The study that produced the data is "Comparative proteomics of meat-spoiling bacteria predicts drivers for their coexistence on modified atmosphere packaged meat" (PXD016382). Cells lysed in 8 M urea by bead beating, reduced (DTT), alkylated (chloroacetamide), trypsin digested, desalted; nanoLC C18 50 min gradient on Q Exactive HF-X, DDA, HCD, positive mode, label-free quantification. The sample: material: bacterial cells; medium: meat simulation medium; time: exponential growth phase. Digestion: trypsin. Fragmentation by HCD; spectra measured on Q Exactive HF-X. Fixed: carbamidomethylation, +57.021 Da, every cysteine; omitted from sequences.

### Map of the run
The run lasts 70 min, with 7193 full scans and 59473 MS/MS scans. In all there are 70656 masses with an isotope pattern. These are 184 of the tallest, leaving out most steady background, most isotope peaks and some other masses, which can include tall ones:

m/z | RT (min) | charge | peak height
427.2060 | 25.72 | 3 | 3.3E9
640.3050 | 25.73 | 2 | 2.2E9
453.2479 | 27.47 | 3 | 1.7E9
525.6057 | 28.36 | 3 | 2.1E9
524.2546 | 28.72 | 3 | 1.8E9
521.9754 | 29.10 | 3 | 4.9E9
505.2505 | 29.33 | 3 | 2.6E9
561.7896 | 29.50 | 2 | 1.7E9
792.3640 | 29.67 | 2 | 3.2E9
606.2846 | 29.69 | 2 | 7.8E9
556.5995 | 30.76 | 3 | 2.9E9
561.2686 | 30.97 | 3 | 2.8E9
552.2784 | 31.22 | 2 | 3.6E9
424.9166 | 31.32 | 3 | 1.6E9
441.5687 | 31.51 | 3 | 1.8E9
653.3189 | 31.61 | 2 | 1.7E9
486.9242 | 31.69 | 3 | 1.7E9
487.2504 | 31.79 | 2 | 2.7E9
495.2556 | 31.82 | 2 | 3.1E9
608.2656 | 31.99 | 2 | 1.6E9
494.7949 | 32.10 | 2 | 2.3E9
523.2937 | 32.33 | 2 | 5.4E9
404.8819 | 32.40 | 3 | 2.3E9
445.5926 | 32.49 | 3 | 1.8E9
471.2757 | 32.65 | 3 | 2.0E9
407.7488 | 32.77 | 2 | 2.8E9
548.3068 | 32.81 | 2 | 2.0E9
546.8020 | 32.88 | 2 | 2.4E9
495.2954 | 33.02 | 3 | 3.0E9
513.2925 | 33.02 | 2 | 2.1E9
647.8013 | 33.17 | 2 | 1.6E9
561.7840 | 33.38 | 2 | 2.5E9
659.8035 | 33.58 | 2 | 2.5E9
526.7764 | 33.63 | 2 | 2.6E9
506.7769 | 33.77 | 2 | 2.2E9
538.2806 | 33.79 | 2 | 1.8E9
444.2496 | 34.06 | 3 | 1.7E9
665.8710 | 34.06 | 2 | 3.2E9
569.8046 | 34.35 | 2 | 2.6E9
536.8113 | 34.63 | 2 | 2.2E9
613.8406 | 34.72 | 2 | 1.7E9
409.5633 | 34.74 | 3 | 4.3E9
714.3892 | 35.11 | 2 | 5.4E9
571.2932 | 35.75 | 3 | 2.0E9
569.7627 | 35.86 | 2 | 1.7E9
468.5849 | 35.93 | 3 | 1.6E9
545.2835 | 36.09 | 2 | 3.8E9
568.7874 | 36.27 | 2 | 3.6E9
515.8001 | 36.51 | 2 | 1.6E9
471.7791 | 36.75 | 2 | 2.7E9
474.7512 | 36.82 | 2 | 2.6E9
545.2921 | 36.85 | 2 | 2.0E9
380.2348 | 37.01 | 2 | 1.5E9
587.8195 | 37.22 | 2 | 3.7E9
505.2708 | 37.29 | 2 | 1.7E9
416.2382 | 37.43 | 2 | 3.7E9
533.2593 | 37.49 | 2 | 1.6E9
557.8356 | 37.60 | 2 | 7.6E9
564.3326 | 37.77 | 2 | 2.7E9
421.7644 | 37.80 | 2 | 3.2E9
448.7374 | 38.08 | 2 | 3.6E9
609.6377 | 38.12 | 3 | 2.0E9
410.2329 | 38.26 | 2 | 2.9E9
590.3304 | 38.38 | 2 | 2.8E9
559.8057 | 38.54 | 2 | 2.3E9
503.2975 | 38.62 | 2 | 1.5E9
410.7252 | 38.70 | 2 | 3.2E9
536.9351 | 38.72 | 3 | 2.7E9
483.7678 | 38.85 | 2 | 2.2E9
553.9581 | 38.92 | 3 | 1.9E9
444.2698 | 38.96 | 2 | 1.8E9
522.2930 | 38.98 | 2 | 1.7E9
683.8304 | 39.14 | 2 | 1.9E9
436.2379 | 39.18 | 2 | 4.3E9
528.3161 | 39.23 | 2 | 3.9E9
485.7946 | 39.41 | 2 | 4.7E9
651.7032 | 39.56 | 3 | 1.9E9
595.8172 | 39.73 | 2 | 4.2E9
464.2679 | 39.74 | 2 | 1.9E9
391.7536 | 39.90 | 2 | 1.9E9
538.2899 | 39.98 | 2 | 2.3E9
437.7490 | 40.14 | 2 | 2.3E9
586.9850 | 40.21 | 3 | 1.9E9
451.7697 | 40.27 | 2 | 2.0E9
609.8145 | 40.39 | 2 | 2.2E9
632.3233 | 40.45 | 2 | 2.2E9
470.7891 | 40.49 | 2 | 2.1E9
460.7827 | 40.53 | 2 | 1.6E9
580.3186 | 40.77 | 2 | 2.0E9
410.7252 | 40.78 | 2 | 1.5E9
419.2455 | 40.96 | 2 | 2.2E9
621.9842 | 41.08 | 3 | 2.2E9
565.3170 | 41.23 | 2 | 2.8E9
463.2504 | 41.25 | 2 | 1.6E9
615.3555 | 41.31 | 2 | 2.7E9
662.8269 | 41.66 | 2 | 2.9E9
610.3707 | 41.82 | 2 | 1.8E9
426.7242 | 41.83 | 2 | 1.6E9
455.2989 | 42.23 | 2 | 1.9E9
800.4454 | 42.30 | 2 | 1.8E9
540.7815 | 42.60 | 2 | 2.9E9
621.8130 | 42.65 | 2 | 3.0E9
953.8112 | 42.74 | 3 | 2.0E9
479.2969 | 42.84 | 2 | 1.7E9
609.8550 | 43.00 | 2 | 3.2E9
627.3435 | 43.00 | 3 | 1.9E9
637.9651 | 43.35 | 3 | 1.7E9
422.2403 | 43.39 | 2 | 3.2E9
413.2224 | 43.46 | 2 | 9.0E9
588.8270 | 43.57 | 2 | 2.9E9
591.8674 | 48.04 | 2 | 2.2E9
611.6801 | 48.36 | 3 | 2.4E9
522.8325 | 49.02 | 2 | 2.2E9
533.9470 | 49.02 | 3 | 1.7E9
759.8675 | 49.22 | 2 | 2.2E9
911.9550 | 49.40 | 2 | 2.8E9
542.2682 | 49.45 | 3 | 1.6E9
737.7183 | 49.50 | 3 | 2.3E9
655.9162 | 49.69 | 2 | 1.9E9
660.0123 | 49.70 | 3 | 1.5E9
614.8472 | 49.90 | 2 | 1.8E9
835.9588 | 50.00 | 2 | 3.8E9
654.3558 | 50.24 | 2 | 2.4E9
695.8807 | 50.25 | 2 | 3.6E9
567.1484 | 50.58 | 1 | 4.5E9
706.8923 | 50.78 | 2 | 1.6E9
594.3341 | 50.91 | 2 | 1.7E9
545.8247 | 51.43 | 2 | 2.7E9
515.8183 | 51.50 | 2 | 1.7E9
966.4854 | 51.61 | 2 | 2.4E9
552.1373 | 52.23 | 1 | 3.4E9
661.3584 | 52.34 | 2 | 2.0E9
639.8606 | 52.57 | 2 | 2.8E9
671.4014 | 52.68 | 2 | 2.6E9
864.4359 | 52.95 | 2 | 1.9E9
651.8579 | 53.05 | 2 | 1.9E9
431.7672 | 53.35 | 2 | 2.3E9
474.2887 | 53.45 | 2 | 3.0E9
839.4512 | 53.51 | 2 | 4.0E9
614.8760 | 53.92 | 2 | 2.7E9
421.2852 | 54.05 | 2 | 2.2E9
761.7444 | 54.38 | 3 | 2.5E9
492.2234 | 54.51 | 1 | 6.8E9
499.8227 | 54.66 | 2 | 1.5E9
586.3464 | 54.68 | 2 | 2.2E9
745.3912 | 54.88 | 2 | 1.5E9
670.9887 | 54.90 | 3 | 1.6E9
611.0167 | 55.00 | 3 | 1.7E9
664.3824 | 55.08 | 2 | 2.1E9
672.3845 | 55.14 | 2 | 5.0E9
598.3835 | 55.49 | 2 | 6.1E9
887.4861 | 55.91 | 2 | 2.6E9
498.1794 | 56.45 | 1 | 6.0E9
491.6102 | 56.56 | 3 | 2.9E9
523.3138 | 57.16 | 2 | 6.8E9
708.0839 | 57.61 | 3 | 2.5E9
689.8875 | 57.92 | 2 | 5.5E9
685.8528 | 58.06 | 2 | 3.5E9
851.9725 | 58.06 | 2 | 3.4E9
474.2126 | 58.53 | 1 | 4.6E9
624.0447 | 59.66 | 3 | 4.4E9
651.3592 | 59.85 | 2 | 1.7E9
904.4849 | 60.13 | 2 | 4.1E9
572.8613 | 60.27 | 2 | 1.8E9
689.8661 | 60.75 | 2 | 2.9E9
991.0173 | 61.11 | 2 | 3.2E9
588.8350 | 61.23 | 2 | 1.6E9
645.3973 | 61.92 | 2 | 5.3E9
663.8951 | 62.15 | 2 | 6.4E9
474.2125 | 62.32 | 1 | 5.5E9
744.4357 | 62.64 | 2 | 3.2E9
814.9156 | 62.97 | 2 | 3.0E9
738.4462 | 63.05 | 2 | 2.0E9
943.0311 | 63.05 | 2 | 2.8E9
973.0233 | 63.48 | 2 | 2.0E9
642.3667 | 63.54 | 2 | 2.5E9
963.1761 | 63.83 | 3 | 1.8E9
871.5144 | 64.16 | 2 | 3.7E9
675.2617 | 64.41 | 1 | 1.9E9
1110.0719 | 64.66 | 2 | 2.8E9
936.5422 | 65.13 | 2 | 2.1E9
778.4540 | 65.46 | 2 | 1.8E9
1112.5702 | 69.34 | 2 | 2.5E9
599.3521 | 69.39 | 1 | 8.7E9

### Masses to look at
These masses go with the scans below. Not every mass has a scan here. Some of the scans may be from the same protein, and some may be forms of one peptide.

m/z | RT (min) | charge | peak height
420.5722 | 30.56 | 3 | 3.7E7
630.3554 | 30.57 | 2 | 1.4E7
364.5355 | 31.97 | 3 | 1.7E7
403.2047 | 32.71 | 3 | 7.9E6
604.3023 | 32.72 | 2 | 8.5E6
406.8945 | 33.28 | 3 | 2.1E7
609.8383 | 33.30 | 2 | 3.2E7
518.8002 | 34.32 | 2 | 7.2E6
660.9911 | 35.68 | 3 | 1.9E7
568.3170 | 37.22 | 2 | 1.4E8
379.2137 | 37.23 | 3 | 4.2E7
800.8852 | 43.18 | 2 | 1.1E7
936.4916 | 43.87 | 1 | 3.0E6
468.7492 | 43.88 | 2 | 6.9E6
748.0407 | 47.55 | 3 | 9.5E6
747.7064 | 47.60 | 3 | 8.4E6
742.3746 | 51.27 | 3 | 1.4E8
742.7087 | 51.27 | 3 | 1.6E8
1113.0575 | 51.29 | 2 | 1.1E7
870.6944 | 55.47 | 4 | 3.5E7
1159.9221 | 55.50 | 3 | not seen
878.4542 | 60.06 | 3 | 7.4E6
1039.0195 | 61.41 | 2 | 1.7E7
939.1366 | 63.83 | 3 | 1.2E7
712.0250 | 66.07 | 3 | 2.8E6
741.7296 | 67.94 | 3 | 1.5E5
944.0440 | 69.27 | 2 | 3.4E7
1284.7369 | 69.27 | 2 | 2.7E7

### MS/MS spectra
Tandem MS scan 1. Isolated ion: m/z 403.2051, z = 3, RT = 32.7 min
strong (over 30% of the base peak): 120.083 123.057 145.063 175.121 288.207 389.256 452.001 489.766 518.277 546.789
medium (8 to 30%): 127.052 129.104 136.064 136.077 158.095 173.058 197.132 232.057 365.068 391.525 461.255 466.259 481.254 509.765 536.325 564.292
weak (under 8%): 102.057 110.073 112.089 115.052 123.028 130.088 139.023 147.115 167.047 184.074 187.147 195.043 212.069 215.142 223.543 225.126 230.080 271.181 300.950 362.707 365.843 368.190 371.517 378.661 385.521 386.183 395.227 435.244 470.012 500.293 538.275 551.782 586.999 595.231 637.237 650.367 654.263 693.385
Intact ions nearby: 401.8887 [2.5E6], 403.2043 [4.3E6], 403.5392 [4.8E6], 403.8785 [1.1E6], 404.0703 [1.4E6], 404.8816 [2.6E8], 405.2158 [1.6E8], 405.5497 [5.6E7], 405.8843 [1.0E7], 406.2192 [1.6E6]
Matches:
* N[+0.9840]GGGDRNFTIR, probability 0.99
Protein: DEAD-box ATP-dependent RNA helicase CshA (cshA, A0A5F0MT66)
Identified fragments: 175.121 is y1 | 288.207 is y2 | 389.256 is y3 | 536.325 is y4 | 650.367 is y5 | 461.255 is y7 2+ | 489.766 is y8 2+ | 518.277 is y9 2+ | 546.789 is y10 2+ | 173.058 is b2 | 230.080 is b3 | 158.095 is y1-NH3 | 271.181 is y2-NH3 | 395.227 is y6-NH3 2+ | 481.254 is y8-NH3 2+ | 509.765 is y9-NH3 2+ | 538.275 is y10-NH3 2+ | 212.069 is b3-H2O | 654.263 is b7-H2O | 145.063 is a2 | 115.052 is GG internal | 187.147 is TI-CO internal | 197.132 is TI-H2O internal | 215.142 is TI internal | 386.183 is DRN internal | 112.089 is immonium R-NH3 | 120.083 is immonium F

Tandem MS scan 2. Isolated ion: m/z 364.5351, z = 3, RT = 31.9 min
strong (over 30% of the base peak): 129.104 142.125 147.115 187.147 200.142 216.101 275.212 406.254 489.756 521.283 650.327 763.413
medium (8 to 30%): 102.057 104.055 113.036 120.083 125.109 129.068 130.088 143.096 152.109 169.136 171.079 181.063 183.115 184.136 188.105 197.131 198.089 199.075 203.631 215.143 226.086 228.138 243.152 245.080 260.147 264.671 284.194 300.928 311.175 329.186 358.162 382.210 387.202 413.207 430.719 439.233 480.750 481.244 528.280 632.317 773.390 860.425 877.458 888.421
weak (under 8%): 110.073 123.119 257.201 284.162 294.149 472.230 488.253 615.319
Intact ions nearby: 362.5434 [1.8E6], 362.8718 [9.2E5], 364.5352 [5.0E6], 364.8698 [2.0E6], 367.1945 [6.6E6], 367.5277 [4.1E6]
Matches:
* LTNLEDMKK, probability 0.99
Protein: pyridoxal kinase (thiD, A0A5F0MMD5)
Identified fragments: 147.115 is y1 | 275.212 is y2 | 406.254 is y3 | 203.631 is y3 2+ | 521.283 is y4 | 650.327 is y5 | 763.413 is y6 | 382.210 is y6 2+ | 877.458 is y7 | 439.233 is y7 2+ | 489.756 is y8 2+ | 215.143 is b2 | 329.186 is b3 | 129.104 is y1-H2O | 130.088 is y1-NH3 | 257.201 is y2-H2O | 632.317 is y5-H2O | 860.425 is y7-NH3 | 430.719 is y7-NH3 2+ | 480.750 is y8-H2O 2+ | 481.244 is y8-NH3 2+ | 197.131 is b2-H2O | 311.175 is b3-H2O | 187.147 is a2 | 188.105 is TN-CO internal | 198.089 is TN-H2O internal | 200.142 is NL-CO internal | 216.101 is TN internal | 228.138 is NL internal | 245.080 is ED internal | 260.147 is MK internal | 102.057 is immonium E | 104.055 is immonium M

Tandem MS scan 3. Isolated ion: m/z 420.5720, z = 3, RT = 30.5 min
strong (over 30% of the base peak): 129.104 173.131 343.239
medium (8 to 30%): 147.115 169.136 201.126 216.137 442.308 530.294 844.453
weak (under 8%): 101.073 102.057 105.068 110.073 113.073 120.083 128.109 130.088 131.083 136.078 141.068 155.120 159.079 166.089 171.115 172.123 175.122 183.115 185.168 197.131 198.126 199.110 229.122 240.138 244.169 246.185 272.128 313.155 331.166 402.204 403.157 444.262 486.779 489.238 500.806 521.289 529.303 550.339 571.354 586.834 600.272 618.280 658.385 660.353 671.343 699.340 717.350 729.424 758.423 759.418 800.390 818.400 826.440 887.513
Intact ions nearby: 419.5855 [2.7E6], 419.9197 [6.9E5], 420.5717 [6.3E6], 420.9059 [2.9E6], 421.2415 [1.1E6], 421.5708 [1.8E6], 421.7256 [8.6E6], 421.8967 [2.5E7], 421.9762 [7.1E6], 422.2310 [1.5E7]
Matches:
* SISKDASEVPVK, probability 0.99
Protein: DEAD-box ATP-dependent RNA helicase CshA (cshA, A0A5F0MT66)
Identified fragments: 147.115 is y1 | 246.185 is y2 | 343.239 is y3 | 172.123 is y3 2+ | 442.308 is y4 | 571.354 is y5 | 658.385 is y6 | 729.424 is y7 | 844.453 is y8 | 486.779 is y9 2+ | 530.294 is y10 2+ | 586.834 is y11 2+ | 201.126 is b2 | 818.400 is b8 | 129.104 is y1-H2O | 130.088 is y1-NH3 | 826.440 is y8-H2O | 521.289 is y10-H2O 2+ | 183.115 is b2-H2O | 671.343 is b7-H2O | 800.390 is b8-H2O | 173.131 is a2 | 131.083 is AS-CO internal | 141.068 is AS-H2O internal | 159.079 is AS internal | 169.136 is VP-CO internal | 197.131 is VP internal | 198.126 is SK-H2O internal | 216.137 is SK internal | 229.122 is EV internal | 313.155 is SKD-H2O internal | 331.166 is SKD internal | 402.204 is SKDA internal | 102.057 is immonium E

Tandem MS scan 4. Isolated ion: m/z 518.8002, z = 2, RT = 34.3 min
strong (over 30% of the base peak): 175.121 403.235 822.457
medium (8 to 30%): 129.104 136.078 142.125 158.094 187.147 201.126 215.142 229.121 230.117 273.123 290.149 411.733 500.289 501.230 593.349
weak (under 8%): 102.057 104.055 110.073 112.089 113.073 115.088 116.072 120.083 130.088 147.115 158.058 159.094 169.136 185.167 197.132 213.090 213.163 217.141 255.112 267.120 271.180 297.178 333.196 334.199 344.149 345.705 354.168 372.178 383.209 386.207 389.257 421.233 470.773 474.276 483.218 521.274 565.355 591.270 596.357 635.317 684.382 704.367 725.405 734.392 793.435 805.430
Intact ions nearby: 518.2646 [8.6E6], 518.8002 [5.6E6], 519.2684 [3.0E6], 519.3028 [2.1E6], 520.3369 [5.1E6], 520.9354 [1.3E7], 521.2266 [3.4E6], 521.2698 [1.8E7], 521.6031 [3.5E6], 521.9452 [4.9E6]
Matches:
* ITPERPLPN, probability 0.95
Protein: DEAD-box ATP-dependent RNA helicase CshA (cshA, A0A5F0MT66)
Identified fragments: 230.117 is y2 | 596.357 is y5 | 725.405 is y6 | 822.457 is y7 | 411.733 is y7 2+ | 215.142 is b2 | 213.090 is y2-NH3 | 805.430 is y7-NH3 | 197.132 is b2-H2O | 187.147 is a2 | 383.209 is PER internal | 593.349 is PERPL internal | 102.057 is immonium E | 112.089 is immonium R-NH3

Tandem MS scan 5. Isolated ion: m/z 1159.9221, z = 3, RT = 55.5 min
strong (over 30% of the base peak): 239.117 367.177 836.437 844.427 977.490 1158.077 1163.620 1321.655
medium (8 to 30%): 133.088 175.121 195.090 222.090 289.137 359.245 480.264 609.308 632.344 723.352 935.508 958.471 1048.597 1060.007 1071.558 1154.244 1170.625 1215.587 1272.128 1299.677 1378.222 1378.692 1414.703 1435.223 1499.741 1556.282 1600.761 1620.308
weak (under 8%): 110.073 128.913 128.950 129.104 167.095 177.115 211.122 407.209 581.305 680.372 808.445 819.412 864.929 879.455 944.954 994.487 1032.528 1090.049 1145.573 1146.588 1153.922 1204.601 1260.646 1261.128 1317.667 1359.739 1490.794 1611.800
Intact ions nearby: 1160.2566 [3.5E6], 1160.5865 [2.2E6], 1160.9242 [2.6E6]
Matches:
* THQLENIVIDPVMVCKGEDEVLNPDSADALR, probability 0.99
Protein: pyridoxal kinase (thiD, A0A5F0MMD5)
Identified fragments: 175.121 is y1 | 359.245 is y3 | 632.344 is y6 | 844.427 is y8 | 958.471 is y9 | 1071.558 is y10 | 1170.625 is y11 | 1299.677 is y12 | 1414.703 is y13 | 1600.761 is y15 | 864.929 is y16 2+ | 944.954 is y17 2+ | 994.487 is y18 2+ | 1060.007 is y19 2+ | 1158.077 is y21 2+ | 1215.587 is y22 2+ | 1272.128 is y23 2+ | 1321.655 is y24 2+ | 1435.223 is y26 2+ | 1499.741 is y27 2+ | 1556.282 is y28 2+ | 1620.308 is y29 2+ | 239.117 is b2 | 367.177 is b3 | 480.264 is b4 | 609.308 is b5 | 723.352 is b6 | 836.437 is b7 | 935.508 is b8 | 1048.597 is b9 | 1163.620 is b10 | 1359.739 is b12 | 680.372 is b12 2+ | 1490.794 is b13 | 1032.528 is b18 2+ | 1090.049 is b19 2+ | 1260.646 is b22 2+ | 1317.667 is b23 2+ | 1611.800 is y29-NH3 2+ | 819.412 is b7-NH3 | 1146.588 is b10-NH3 | 1145.573 is b20-H2O 2+ | 211.122 is a2 | 808.445 is a7 | 1153.922 is precursor-H2O 3+ | 1154.244 is precursor-NH3 3+ | 289.137 is CK internal | 110.073 is immonium H

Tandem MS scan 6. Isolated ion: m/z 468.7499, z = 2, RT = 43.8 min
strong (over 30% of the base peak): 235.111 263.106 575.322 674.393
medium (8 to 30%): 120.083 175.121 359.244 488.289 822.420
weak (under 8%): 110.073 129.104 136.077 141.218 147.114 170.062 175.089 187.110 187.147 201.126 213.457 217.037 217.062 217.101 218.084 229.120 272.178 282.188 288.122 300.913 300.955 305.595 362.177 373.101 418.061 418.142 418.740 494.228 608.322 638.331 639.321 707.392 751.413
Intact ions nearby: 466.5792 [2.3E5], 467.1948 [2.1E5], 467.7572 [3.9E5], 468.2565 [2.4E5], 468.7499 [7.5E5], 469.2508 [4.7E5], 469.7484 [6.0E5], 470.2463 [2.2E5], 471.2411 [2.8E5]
Matches:
* DFVSEAIR, probability 0.98
Protein: pyridoxal kinase (thiD, A0A5F0MMD5)
Identified fragments: 175.121 is y1 | 359.244 is y3 | 488.289 is y4 | 575.322 is y5 | 674.393 is y6 | 263.106 is b2 | 362.177 is b3 | 235.111 is a2 | 187.110 is VS internal | 288.122 is SEA internal | 120.083 is immonium F

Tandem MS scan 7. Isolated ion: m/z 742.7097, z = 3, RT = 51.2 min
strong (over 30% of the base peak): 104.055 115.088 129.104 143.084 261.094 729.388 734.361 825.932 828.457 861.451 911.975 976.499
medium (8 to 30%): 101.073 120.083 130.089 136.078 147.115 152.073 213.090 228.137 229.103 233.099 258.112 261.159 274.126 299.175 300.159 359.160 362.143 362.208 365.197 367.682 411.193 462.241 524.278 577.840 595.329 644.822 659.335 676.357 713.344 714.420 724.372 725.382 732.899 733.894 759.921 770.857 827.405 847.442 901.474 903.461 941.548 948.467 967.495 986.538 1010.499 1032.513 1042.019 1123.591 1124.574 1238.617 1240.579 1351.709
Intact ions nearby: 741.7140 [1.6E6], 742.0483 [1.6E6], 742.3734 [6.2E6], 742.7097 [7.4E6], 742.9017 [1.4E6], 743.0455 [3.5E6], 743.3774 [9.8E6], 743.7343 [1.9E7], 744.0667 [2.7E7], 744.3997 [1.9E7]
Matches:
* AAMETAGEIINSAELERYEK selected as M+1, probability 0.99
Protein: DEAD-box ATP-dependent RNA helicase CshA (cshA, A0A5F0MT66)
Identified fragments: 147.115 is y1 | 595.329 is y4 | 724.372 is y5 | 1124.574 is y9 | 1238.617 is y10 | 1351.709 is y11 | 676.357 is y11 2+ | 732.899 is y12 2+ | 825.932 is y14 2+ | 861.451 is y15 2+ | 911.975 is y16 2+ | 976.499 is y17 2+ | 1042.019 is y18 2+ | 143.084 is b2 | 274.126 is b3 | 129.104 is y1-H2O | 130.089 is y1-NH3 | 903.461 is y16-NH3 2+ | 967.495 is y17-H2O 2+ | 115.088 is a2 | 228.137 is IN internal | 233.099 is ME-CO internal | 258.112 is AGE internal | 261.094 is ME internal | 300.159 is GEI internal | 359.160 is ETAG internal | 362.143 is MET internal | 104.055 is immonium M | 136.078 is immonium Y | 725.382 is y5 13C

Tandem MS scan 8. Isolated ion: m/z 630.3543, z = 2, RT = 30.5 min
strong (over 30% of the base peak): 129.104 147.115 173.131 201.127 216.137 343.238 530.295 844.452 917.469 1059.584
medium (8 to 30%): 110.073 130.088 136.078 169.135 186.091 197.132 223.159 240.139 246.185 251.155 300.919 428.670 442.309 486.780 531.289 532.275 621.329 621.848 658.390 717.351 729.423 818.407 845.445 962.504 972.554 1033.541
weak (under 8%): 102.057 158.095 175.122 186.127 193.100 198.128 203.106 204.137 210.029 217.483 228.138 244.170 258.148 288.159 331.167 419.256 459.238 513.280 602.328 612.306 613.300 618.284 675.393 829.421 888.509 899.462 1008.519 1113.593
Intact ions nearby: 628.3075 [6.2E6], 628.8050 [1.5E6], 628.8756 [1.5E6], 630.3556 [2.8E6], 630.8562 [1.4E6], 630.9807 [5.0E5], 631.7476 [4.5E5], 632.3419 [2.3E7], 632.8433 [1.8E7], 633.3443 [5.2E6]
The same neutral mass as scan 3, at another charge and at about the same time. Shared peaks include scan 3's y2, y3, y4, y6, y7, y8, y9 2+ and y10 2+.
Matches:
* SISKDASEVPVK, probability 0.99
Protein: DEAD-box ATP-dependent RNA helicase CshA (cshA, A0A5F0MT66)
Identified fragments: 147.115 is y1 | 246.185 is y2 | 343.238 is y3 | 442.309 is y4 | 658.390 is y6 | 729.423 is y7 | 844.452 is y8 | 972.554 is y9 | 486.780 is y9 2+ | 1059.584 is y10 | 530.295 is y10 2+ | 201.127 is b2 | 288.159 is b3 | 531.289 is b5 | 602.328 is b6 | 818.407 is b8 | 917.469 is b9 | 459.238 is b9 2+ | 1113.593 is b11 | 129.104 is y1-H2O | 130.088 is y1-NH3 | 899.462 is b9-H2O | 173.131 is a2 | 169.135 is VP-CO internal | 197.132 is VP internal | 198.128 is SK-H2O internal | 216.137 is SK internal | 331.167 is SKD internal | 102.057 is immonium E

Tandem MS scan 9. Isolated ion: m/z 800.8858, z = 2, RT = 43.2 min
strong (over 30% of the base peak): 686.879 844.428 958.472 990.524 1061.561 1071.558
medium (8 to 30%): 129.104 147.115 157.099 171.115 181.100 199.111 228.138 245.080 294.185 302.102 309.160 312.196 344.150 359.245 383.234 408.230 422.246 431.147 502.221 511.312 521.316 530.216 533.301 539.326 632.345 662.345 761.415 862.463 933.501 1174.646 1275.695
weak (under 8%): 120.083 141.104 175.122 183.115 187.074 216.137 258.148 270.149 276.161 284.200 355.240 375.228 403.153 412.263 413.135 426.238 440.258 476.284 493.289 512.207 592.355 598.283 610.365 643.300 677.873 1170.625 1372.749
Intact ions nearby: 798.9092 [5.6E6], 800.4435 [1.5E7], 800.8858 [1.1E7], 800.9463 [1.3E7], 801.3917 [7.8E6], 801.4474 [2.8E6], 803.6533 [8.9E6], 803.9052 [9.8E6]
Relative to scan 5, the neutral mass is about 1876.99 Da lighter. Recurring here: that scan's y1, y3, y6, y8, y9, y10 and y11.
Matches:
* GEDEVLNPDSADALR, probability 0.99
Protein: pyridoxal kinase (thiD, A0A5F0MMD5)
Identified fragments: 175.122 is y1 | 359.245 is y3 | 632.345 is y6 | 844.428 is y8 | 958.472 is y9 | 1071.558 is y10 | 1170.625 is y11 | 187.074 is b2 | 302.102 is b3 | 431.147 is b4 | 530.216 is b5 | 643.300 is b6 | 413.135 is b4-H2O | 512.207 is b5-H2O | 403.153 is a4 | 502.221 is a5 | 344.150 is DEV internal
Probably mixed in: VGAPTIAGATVEGTVEK (2+, m/z 800.44): 147.115 is y1 | 157.099 is b2 | 228.138 is b3 | 276.161 is y2 | 375.228 is y3 | 426.238 is b5 | 533.301 is y5 | 539.326 is b6 | 610.365 is b7 | 662.345 is y6 | 761.415 is y7 | 862.463 is y8 | 933.501 is y9 | 990.524 is y10 | 1061.561 is y11 | 1174.646 is y12 | 1275.695 is y13 | 1372.749 is y14

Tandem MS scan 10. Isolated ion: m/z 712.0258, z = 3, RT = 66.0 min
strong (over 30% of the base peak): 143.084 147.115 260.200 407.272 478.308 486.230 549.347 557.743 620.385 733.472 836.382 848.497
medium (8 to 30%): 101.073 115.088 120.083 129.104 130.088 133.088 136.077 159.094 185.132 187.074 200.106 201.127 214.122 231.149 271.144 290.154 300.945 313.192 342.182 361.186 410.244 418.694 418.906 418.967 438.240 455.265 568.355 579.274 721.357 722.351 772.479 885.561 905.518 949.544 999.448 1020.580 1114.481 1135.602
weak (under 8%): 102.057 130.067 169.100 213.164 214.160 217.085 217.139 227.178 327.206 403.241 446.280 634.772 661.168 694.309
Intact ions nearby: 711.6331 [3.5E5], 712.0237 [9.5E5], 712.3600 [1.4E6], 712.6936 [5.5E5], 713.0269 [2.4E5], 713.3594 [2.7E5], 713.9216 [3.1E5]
Matches:
* AAAQLLEDYDATDLAAAFLK with an aluminium ion in place of three protons (+23.958 Da) (unlocalised), probability 0.90
Protein: DEAD-box ATP-dependent RNA helicase CshA (cshA, A0A5F0MT66)
Identified fragments: 147.115 is y1 | 260.200 is y2 | 407.272 is y3 | 478.308 is y4 | 549.347 is y5 | 620.385 is y6 | 733.472 is y7 | 848.497 is y8 | 949.544 is y9 | 1020.580 is y10 | 1135.602 is y11 | 143.084 is b2 | 214.122 is b3 | 342.182 is b4 | 455.265 is b5 | 568.355 is b6 | 721.357 is b7 | 836.382 is b8 | 999.448 is b9 | 1114.481 is b10 | 129.104 is y1-H2O | 130.088 is y1-NH3 | 231.149 is y4-NH3 2+ | 438.240 is b5-NH3 | 115.088 is a2 | 185.132 is LA internal | 187.074 is DA internal | 200.106 is AQ internal | 217.085 is TD internal | 227.178 is LL internal | 271.144 is AAQ internal | 290.154 is AAF internal | 313.192 is AQL internal | 327.206 is LAAA internal | 403.241 is AAFL internal | 101.073 is immonium Q | 120.083 is immonium F | 136.077 is immonium Y

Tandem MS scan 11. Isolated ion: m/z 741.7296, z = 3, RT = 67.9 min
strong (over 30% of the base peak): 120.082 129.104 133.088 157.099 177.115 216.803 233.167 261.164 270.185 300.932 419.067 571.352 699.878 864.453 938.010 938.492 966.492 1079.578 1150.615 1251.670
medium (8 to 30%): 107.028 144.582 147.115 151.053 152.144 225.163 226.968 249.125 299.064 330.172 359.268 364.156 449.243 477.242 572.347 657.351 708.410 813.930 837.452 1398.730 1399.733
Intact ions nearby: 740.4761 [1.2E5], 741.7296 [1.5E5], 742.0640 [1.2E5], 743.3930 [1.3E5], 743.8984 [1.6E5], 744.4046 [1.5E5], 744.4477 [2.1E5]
Matches: not identified

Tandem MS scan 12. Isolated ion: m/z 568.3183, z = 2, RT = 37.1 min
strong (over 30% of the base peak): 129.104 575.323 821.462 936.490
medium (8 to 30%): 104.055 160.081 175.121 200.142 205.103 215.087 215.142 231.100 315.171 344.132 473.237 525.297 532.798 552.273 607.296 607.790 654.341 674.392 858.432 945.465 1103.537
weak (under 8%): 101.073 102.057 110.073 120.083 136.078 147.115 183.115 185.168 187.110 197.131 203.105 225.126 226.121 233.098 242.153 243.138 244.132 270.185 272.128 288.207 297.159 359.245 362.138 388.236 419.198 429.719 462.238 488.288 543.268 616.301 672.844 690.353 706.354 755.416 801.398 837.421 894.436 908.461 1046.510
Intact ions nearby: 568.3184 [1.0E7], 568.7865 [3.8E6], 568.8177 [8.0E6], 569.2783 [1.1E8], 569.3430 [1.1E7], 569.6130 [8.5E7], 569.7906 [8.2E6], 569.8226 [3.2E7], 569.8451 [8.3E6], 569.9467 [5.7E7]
Compared with scan 6, this peptide measures about 199.14 Da heavier. Shared peaks include scan 6's y1, y3, y4, y5 and y6. Moved by the same mass: that scan's b2 to 462.238 (b4 here).
Matches:
* AKDFVSEAIR, probability 0.99
Protein: pyridoxal kinase (thiD, A0A5F0MMD5)
Identified fragments: 175.121 is y1 | 288.207 is y2 | 359.245 is y3 | 488.288 is y4 | 575.323 is y5 | 674.392 is y6 | 821.462 is y7 | 936.490 is y8 | 532.798 is y9 2+ | 200.142 is b2 | 315.171 is b3 | 462.238 is b4 | 183.115 is b2-NH3 | 297.159 is b3-H2O | 102.057 is immonium E | 120.083 is immonium F
Probably mixed in: MTELQGTSGFEHNVR (3+, m/z 569.28): 233.098 is b2 | 388.236 is y3 | 525.297 is y4 | 654.341 is y5 | 858.432 is y7 | 945.465 is y8 | 1046.510 is y9 | 1103.537 is y10

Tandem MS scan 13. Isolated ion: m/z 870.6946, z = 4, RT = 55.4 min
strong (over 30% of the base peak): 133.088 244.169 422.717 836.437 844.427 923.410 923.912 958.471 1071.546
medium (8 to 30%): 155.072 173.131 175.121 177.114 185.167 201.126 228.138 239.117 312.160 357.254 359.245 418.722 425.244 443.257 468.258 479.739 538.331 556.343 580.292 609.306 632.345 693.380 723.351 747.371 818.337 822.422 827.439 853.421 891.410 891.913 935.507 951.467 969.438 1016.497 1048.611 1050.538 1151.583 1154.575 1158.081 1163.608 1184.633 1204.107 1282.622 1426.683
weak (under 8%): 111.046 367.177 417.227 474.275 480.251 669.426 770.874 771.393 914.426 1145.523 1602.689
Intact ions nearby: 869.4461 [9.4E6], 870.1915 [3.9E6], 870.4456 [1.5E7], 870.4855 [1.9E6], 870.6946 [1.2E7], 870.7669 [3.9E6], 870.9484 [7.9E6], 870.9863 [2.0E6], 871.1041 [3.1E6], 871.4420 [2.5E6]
Matches:
* THQLENIVIDPVMVCKGEDEVLNPDSADALR selected as M+2, probability 0.99
Protein: pyridoxal kinase (thiD, A0A5F0MMD5)
Identified fragments: 175.121 is y1 | 359.245 is y3 | 474.275 is y4 | 632.345 is y6 | 747.371 is y7 | 844.427 is y8 | 422.717 is y8 2+ | 958.471 is y9 | 479.739 is y9 2+ | 1071.546 is y10 | 239.117 is b2 | 367.177 is b3 | 609.306 is b5 | 723.351 is b6 | 836.437 is b7 | 418.722 is b7 2+ | 935.507 is b8 | 468.258 is b8 2+ | 1154.575 is b20 2+ | 1204.107 is b21 2+ | 228.138 is NI internal | 312.160 is DPV internal | 425.244 is VIDP internal

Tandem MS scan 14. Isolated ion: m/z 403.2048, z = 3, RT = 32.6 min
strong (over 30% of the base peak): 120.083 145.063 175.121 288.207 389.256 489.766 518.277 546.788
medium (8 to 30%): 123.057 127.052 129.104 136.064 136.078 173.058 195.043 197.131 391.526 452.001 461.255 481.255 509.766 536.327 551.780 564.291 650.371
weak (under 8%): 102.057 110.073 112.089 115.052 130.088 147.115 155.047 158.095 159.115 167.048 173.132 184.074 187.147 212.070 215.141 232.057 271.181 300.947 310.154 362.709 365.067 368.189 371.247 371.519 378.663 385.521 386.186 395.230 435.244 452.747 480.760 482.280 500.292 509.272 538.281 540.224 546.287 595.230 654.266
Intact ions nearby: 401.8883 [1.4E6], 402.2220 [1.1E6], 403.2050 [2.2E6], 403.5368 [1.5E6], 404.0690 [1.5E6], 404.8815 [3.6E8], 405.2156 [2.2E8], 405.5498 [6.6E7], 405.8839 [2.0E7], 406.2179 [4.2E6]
The same precursor as scan 1 and at about the same time. Recurring here: scan 1's y2, y3, y4, y5, y7 2+, y8 2+, y9 2+ and y10 2+.
Matches:
* N[+0.9840]GGGDRNFTIR, probability 0.99
Protein: DEAD-box ATP-dependent RNA helicase CshA (cshA, A0A5F0MT66)
Identified fragments: 175.121 is y1 | 288.207 is y2 | 389.256 is y3 | 536.327 is y4 | 650.371 is y5 | 461.255 is y7 2+ | 489.766 is y8 2+ | 518.277 is y9 2+ | 546.788 is y10 2+ | 173.058 is b2 | 158.095 is y1-NH3 | 271.181 is y2-NH3 | 371.247 is y3-H2O | 395.230 is y6-NH3 2+ | 452.747 is y7-NH3 2+ | 480.760 is y8-H2O 2+ | 481.255 is y8-NH3 2+ | 509.272 is y9-H2O 2+ | 509.766 is y9-NH3 2+ | 538.281 is y10-NH3 2+ | 155.047 is b2-H2O | 212.070 is b3-H2O | 540.224 is b6-H2O | 654.266 is b7-H2O | 145.063 is a2 | 115.052 is GG internal | 187.147 is TI-CO internal | 197.131 is TI-H2O internal | 215.141 is TI internal | 386.186 is DRN internal | 112.089 is immonium R-NH3 | 120.083 is immonium F

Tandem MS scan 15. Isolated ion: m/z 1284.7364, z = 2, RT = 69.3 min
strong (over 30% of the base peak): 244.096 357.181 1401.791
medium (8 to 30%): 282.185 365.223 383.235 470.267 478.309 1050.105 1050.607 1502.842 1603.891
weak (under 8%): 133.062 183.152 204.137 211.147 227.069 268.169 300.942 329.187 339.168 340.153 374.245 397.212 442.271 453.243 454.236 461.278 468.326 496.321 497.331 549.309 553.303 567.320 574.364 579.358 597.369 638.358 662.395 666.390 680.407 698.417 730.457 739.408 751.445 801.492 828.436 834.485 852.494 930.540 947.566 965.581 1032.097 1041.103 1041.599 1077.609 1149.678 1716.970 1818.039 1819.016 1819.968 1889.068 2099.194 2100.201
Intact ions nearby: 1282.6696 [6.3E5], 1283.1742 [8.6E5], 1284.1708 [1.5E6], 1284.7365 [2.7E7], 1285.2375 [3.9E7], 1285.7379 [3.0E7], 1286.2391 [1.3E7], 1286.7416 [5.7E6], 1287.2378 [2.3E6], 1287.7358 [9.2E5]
Matches:
* DQLIPLATITTPNLFEAGVLSGLGK, probability 0.99
Protein: pyridoxal kinase (thiD, A0A5F0MMD5)
Identified fragments: 204.137 is y2 | 374.245 is y4 | 461.278 is y5 | 574.364 is y6 | 730.457 is y8 | 801.492 is y9 | 930.540 is y10 | 1077.609 is y11 | 1401.791 is y14 | 1502.842 is y15 | 1603.891 is y16 | 1716.970 is y17 | 1818.039 is y18 | 1889.068 is y19 | 2099.194 is y21 | 1050.105 is y21 2+ | 244.096 is b2 | 357.181 is b3 | 470.267 is b4 | 567.320 is b5 | 680.407 is b6 | 751.445 is b7 | 852.494 is b8 | 965.581 is b9 | 1041.103 is y21-H2O 2+ | 1041.599 is y21-NH3 2+ | 227.069 is b2-NH3 | 339.168 is b3-H2O | 340.153 is b3-NH3 | 453.243 is b4-NH3 | 549.309 is b5-H2O | 662.395 is b6-H2O | 834.485 is b8-H2O | 947.566 is b9-H2O | 329.187 is a3 | 442.271 is a4 | 183.152 is IP-CO internal | 211.147 is IP internal | 282.185 is PLA internal | 383.235 is PLAT internal | 496.321 is PLATI internal | 597.369 is PLATIT internal | 1050.607 is y21 2+ 13C | 2100.201 is y21 13C

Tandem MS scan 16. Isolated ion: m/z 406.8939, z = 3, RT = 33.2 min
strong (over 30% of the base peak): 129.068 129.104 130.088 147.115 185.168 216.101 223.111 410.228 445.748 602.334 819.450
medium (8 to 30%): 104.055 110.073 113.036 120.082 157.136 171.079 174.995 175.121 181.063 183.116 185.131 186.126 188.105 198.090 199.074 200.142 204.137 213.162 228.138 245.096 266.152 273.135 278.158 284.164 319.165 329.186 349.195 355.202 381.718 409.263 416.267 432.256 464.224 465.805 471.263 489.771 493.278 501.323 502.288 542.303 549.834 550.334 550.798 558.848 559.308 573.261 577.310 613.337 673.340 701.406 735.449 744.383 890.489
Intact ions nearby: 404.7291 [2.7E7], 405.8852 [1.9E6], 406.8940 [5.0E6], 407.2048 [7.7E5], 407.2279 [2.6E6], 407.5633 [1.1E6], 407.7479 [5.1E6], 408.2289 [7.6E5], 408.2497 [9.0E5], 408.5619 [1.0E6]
Matches:
* TNLAGGKIDAMK, probability 0.99
Protein: pyridoxal kinase (thiD, A0A5F0MMD5)
Identified fragments: 147.115 is y1 | 278.158 is y2 | 349.195 is y3 | 464.224 is y4 | 577.310 is y5 | 381.718 is y7 2+ | 819.450 is y8 | 410.228 is y8 2+ | 890.489 is y9 | 445.748 is y9 2+ | 502.288 is y10 2+ | 559.308 is y11 2+ | 216.101 is b2 | 329.186 is b3 | 471.263 is b10 2+ | 129.104 is y1-H2O | 130.088 is y1-NH3 | 550.798 is y11-NH3 2+ | 198.090 is b2-H2O | 199.074 is b2-NH3 | 188.105 is a2 | 129.068 is AG internal | 157.136 is LA-CO internal | 185.131 is LA internal | 186.126 is GK internal | 200.142 is NL-CO internal | 228.138 is NL internal | 104.055 is immonium M

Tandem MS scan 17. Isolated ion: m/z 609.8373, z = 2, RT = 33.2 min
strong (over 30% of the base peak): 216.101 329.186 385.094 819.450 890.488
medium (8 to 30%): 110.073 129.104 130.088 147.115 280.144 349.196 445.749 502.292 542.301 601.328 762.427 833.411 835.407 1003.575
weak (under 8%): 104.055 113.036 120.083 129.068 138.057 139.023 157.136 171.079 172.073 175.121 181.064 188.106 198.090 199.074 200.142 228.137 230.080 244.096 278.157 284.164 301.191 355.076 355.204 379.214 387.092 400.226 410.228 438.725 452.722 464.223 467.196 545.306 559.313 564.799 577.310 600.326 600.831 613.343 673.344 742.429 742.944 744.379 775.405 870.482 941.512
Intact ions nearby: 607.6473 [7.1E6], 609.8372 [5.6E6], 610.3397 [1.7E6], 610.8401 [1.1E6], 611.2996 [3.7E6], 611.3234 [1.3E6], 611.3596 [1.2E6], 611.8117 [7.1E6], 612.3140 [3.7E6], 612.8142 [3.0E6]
The same neutral mass as scan 16, at another charge and at about the same time. The peaks in common include scan 16's y4, y5, y8, y8 2+, y9, y9 2+, y10 2+ and y11 2+.
Matches:
* TNLAGGKIDAMK, probability 0.99
Protein: pyridoxal kinase (thiD, A0A5F0MMD5)
Identified fragments: 147.115 is y1 | 278.157 is y2 | 349.196 is y3 | 464.223 is y4 | 577.310 is y5 | 762.427 is y7 | 819.450 is y8 | 410.228 is y8 2+ | 890.488 is y9 | 445.749 is y9 2+ | 1003.575 is y10 | 502.292 is y10 2+ | 559.313 is y11 2+ | 216.101 is b2 | 329.186 is b3 | 400.226 is b4 | 870.482 is b9 | 941.512 is b10 | 129.104 is y1-H2O | 130.088 is y1-NH3 | 198.090 is b2-H2O | 199.074 is b2-NH3 | 188.106 is a2 | 301.191 is a3 | 600.831 is precursor-H2O 2+ | 601.328 is precursor-NH3 2+ | 129.068 is AG internal | 200.142 is NL-CO internal | 228.137 is NL internal | 104.055 is immonium M

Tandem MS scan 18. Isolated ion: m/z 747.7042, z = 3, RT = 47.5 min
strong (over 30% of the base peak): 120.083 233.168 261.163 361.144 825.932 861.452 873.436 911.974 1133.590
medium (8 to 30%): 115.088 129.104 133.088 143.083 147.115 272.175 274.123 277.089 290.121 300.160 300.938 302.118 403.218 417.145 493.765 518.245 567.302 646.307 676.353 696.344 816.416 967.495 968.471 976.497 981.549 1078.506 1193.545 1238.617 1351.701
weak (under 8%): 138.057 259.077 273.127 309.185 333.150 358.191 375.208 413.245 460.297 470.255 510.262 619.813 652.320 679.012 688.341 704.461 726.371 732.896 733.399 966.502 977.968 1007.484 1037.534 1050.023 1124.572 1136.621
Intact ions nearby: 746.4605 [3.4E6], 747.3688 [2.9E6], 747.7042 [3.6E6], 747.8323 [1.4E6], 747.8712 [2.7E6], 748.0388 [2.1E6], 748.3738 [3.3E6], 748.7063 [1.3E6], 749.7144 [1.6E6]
Matches:
* AAM[+15.9949]ETAGEIINSAELERYEK, probability 0.99
Protein: DEAD-box ATP-dependent RNA helicase CshA (cshA, A0A5F0MT66)
Identified fragments: 147.115 is y1 | 966.502 is y7 | 1037.534 is y8 | 1124.572 is y9 | 1238.617 is y10 | 619.813 is y10 2+ | 1351.701 is y11 | 676.353 is y11 2+ | 732.896 is y12 2+ | 825.932 is y14 2+ | 861.452 is y15 2+ | 911.974 is y16 2+ | 976.497 is y17 2+ | 1050.023 is y18 2+ | 143.083 is b2 | 290.121 is b3 | 129.104 is y1-H2O | 967.495 is y17-H2O 2+ | 115.088 is a2 | 726.371 is precursor-CH4SO 3+ | 300.160 is GEI internal | 413.245 is GEII internal | 733.399 is y12 2+ 13C

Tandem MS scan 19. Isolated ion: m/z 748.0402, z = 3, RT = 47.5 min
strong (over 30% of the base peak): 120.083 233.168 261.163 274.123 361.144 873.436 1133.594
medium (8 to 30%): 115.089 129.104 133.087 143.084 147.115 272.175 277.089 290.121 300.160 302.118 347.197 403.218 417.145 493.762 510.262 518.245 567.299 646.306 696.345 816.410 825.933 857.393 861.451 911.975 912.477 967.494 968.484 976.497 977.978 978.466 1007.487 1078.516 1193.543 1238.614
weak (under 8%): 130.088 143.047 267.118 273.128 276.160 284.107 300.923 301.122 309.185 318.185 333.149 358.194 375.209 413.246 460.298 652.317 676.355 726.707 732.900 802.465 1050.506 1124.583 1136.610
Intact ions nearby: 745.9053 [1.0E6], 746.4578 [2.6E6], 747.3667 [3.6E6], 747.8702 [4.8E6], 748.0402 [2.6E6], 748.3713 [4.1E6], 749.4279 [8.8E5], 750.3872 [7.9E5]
Matches:
* AAM[+15.9949]ETAGEIINSAELERYEK selected as M+1, probability 0.99
Protein: DEAD-box ATP-dependent RNA helicase CshA (cshA, A0A5F0MT66)
Identified fragments: 147.115 is y1 | 276.160 is y2 | 1124.583 is y9 | 1238.614 is y10 | 676.355 is y11 2+ | 732.900 is y12 2+ | 825.933 is y14 2+ | 861.451 is y15 2+ | 911.975 is y16 2+ | 976.497 is y17 2+ | 143.084 is b2 | 290.121 is b3 | 129.104 is y1-H2O | 130.088 is y1-NH3 | 967.494 is y17-H2O 2+ | 115.089 is a2 | 912.477 is y16 2+ 13C

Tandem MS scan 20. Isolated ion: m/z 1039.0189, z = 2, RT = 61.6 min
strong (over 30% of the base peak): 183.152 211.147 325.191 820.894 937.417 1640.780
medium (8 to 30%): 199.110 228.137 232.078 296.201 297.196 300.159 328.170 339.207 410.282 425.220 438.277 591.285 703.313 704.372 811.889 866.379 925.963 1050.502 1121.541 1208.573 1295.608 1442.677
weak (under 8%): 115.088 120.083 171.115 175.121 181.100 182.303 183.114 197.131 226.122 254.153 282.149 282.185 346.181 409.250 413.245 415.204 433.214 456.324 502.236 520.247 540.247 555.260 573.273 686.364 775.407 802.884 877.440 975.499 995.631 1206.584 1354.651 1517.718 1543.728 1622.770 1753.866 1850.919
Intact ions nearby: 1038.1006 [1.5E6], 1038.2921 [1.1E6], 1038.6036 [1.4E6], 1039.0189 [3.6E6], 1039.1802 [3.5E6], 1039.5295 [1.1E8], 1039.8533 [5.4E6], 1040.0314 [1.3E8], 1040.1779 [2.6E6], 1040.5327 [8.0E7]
Matches:
* AIDLFYDGSEFTVLETEK, probability 0.60
* other, probability 0.40
Protein: pyridoxal kinase (thiD, A0A5F0MMD5), if the peptide is right
Identified fragments: 1354.651 is y12 | 1517.718 is y13 | 300.159 is b3 | 413.245 is b4 | 282.149 is b3-H2O | 120.083 is immonium F

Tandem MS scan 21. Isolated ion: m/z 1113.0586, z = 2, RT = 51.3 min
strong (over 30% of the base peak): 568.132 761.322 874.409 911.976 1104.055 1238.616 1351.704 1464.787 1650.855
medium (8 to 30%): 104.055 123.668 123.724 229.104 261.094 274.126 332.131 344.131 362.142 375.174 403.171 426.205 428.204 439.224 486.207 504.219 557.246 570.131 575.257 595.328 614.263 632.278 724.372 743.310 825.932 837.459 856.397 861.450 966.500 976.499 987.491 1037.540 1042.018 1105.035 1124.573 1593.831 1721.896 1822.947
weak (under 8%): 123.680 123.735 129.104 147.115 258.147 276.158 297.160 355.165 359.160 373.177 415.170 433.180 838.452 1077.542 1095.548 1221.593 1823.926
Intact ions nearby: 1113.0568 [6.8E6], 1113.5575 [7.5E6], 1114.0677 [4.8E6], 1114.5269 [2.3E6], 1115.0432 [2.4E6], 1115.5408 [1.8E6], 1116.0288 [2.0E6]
Against scan 18, this peptide measures about 15.99 Da lighter. Shared peaks include that scan's y8, y9, y10, y11, y14 2+, y15 2+, y16 2+ and y17 2+. Moved by the same mass, divided by the ion's charge: scan 18's b3 to 274.126, y18 2+ to 1042.018.
Matches:
* AAMETAGEIINSAELERYEK, probability 0.99
Protein: DEAD-box ATP-dependent RNA helicase CshA (cshA, A0A5F0MT66)
Identified fragments: 147.115 is y1 | 276.158 is y2 | 439.224 is y3 | 595.328 is y4 | 724.372 is y5 | 837.459 is y6 | 966.500 is y7 | 1037.540 is y8 | 1124.573 is y9 | 1238.616 is y10 | 1351.704 is y11 | 1464.787 is y12 | 1593.831 is y13 | 1650.855 is y14 | 825.932 is y14 2+ | 1721.896 is y15 | 861.450 is y15 2+ | 1822.947 is y16 | 911.976 is y16 2+ | 976.499 is y17 2+ | 1042.018 is y18 2+ | 1077.542 is y19 2+ | 274.126 is b3 | 403.171 is b4 | 504.219 is b5 | 575.257 is b6 | 632.278 is b7 | 761.322 is b8 | 874.409 is b9 | 987.491 is b10 | 129.104 is y1-H2O | 258.147 is y2-H2O | 1221.593 is y10-NH3 | 486.207 is b5-H2O | 557.246 is b6-H2O | 614.263 is b7-H2O | 743.310 is b8-H2O | 856.397 is b9-H2O | 375.174 is a4 | 1104.055 is precursor-H2O 2+ | 261.094 is ME internal | 332.131 is AME internal | 344.131 is MET-H2O internal | 359.160 is ETAG internal | 362.142 is MET internal | 433.180 is AMET internal | 104.055 is immonium M

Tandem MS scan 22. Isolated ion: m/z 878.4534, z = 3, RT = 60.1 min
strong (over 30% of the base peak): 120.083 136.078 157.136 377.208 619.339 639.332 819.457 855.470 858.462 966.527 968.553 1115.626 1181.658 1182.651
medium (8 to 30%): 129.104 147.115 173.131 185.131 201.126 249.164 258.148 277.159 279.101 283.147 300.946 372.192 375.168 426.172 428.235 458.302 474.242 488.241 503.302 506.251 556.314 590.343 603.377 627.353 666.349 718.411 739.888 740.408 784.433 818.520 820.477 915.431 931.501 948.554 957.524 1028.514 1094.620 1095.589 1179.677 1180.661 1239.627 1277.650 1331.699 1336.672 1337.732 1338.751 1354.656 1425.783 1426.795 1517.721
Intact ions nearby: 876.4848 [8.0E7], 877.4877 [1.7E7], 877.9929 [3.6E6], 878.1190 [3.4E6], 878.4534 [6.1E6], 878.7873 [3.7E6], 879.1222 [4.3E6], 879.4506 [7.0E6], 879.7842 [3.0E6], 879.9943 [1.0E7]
Matches:
* ALAGDKAIDLFYDGSEFTVLETEK selected as M+1, probability 0.99
Protein: pyridoxal kinase (thiD, A0A5F0MMD5)
Identified fragments: 147.115 is y1 | 377.208 is y3 | 506.251 is y4 | 619.339 is y5 | 718.411 is y6 | 819.457 is y7 | 966.527 is y8 | 1239.627 is y11 | 1354.656 is y12 | 1517.721 is y13 | 185.131 is b2 | 556.314 is b6 | 627.353 is b7 | 855.470 is b9 | 428.235 is b9 2+ | 968.553 is b10 | 1115.626 is b11 | 129.104 is y1-H2O | 258.148 is y2-H2O | 488.241 is y4-H2O | 157.136 is a2 | 173.131 is TV-CO internal | 201.126 is TV internal | 279.101 is YD internal | 372.192 is AGDK internal | 426.172 is FYD internal | 120.083 is immonium F | 136.078 is immonium Y

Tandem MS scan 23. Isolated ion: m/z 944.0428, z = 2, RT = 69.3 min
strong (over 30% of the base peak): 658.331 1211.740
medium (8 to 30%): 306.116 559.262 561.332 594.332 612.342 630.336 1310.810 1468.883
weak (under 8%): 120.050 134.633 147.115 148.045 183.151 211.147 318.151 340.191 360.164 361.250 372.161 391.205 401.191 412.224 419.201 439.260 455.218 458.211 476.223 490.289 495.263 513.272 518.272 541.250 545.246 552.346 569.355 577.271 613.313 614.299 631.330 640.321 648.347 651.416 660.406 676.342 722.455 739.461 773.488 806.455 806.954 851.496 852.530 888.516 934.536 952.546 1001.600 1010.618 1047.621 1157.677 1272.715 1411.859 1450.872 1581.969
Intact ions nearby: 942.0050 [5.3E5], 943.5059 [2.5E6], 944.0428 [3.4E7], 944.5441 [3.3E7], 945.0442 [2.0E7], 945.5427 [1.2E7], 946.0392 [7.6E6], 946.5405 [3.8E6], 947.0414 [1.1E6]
Matches:
* TGM[+15.9949]LGTVPIIDLVAETIK, probability 0.99
Protein: pyridoxal kinase (thiD, A0A5F0MMD5)
Identified fragments: 147.115 is y1 | 361.250 is y3 | 490.289 is y4 | 561.332 is y5 | 660.406 is y6 | 773.488 is y7 | 888.516 is y8 | 1001.600 is y9 | 1211.740 is y11 | 1310.810 is y12 | 1411.859 is y13 | 1468.883 is y14 | 1581.969 is y15 | 306.116 is b3 | 419.201 is b4 | 476.223 is b5 | 577.271 is b6 | 676.342 is b7 | 1450.872 is y14-H2O | 401.191 is b4-H2O | 412.224 is b5-CH4SO | 458.211 is b5-H2O | 513.272 is b6-CH4SO | 559.262 is b6-H2O | 612.342 is b7-CH4SO | 658.331 is b7-H2O | 391.205 is a4 | 648.347 is a7 | 183.151 is PI-CO internal | 211.147 is PI internal | 318.151 is GM[+15.9949]L internal | 439.260 is PIID internal | 552.346 is PIIDL internal | 651.416 is PIIDLV internal

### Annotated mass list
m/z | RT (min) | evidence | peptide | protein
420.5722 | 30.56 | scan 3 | SISKDASEVPVK | cshA
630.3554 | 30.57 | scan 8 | SISKDASEVPVK | cshA
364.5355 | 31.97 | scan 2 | LTNLEDMKK | thiD
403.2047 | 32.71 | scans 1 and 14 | N[+0.9840]GGGDRNFTIR | cshA
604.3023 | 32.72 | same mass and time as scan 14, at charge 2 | N[+0.9840]GGGDRNFTIR | cshA
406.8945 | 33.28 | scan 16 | TNLAGGKIDAMK | thiD
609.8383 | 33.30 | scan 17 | TNLAGGKIDAMK | thiD
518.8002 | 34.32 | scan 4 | ITPERPLPN | cshA
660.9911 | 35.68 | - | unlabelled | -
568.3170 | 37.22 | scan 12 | AKDFVSEAIR | thiD
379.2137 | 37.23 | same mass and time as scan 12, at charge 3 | AKDFVSEAIR | thiD
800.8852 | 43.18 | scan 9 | GEDEVLNPDSADALR | thiD
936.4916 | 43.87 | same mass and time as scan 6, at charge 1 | DFVSEAIR | thiD
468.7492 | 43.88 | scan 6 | DFVSEAIR | thiD
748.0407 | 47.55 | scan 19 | AAM[+15.9949]ETAGEIINSAELERYEK selected as M+1 | cshA
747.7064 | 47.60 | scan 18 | AAM[+15.9949]ETAGEIINSAELERYEK | cshA
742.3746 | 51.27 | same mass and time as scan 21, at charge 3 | AAMETAGEIINSAELERYEK | cshA
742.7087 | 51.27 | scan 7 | AAMETAGEIINSAELERYEK selected as M+1 | cshA
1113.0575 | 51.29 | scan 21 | AAMETAGEIINSAELERYEK | cshA
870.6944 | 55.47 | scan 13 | THQLENIVIDPVMVCKGEDEVLNPDSADALR selected as M+2 | thiD
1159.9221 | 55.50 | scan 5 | THQLENIVIDPVMVCKGEDEVLNPDSADALR | thiD
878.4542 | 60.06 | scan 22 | ALAGDKAIDLFYDGSEFTVLETEK selected as M+1 | thiD
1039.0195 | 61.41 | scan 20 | AIDLFYDGSEFTVLETEK (uncertain) | thiD, if the peptide is right
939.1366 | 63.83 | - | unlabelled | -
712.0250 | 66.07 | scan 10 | AAAQLLEDYDATDLAAAFLK + an aluminium ion in place of three protons (+23.958 Da) (site open) | cshA
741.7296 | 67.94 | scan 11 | unlabelled | -
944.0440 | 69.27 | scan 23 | TGM[+15.9949]LGTVPIIDLVAETIK | thiD
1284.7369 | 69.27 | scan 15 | DQLIPLATITTPNLFEAGVLSGLGK | thiD

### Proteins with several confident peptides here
- Scans 1, 3, 4, 7, 8, 10, 14, 18, 19 and 21: 5 peptides of DEAD-box ATP-dependent RNA helicase CshA (cshA, A0A5F0MT66). These scans cover residues 385-445 and 531-541 of its 544 residues.
- Scans 2, 5, 6, 9, 12, 13, 15, 16, 17, 22 and 23: 9 peptides of pyridoxal kinase (thiD, A0A5F0MMD5). These scans cover residues 69-163, 183-206 and 240-249 of its 274 residues. Scan 20 may belong here too.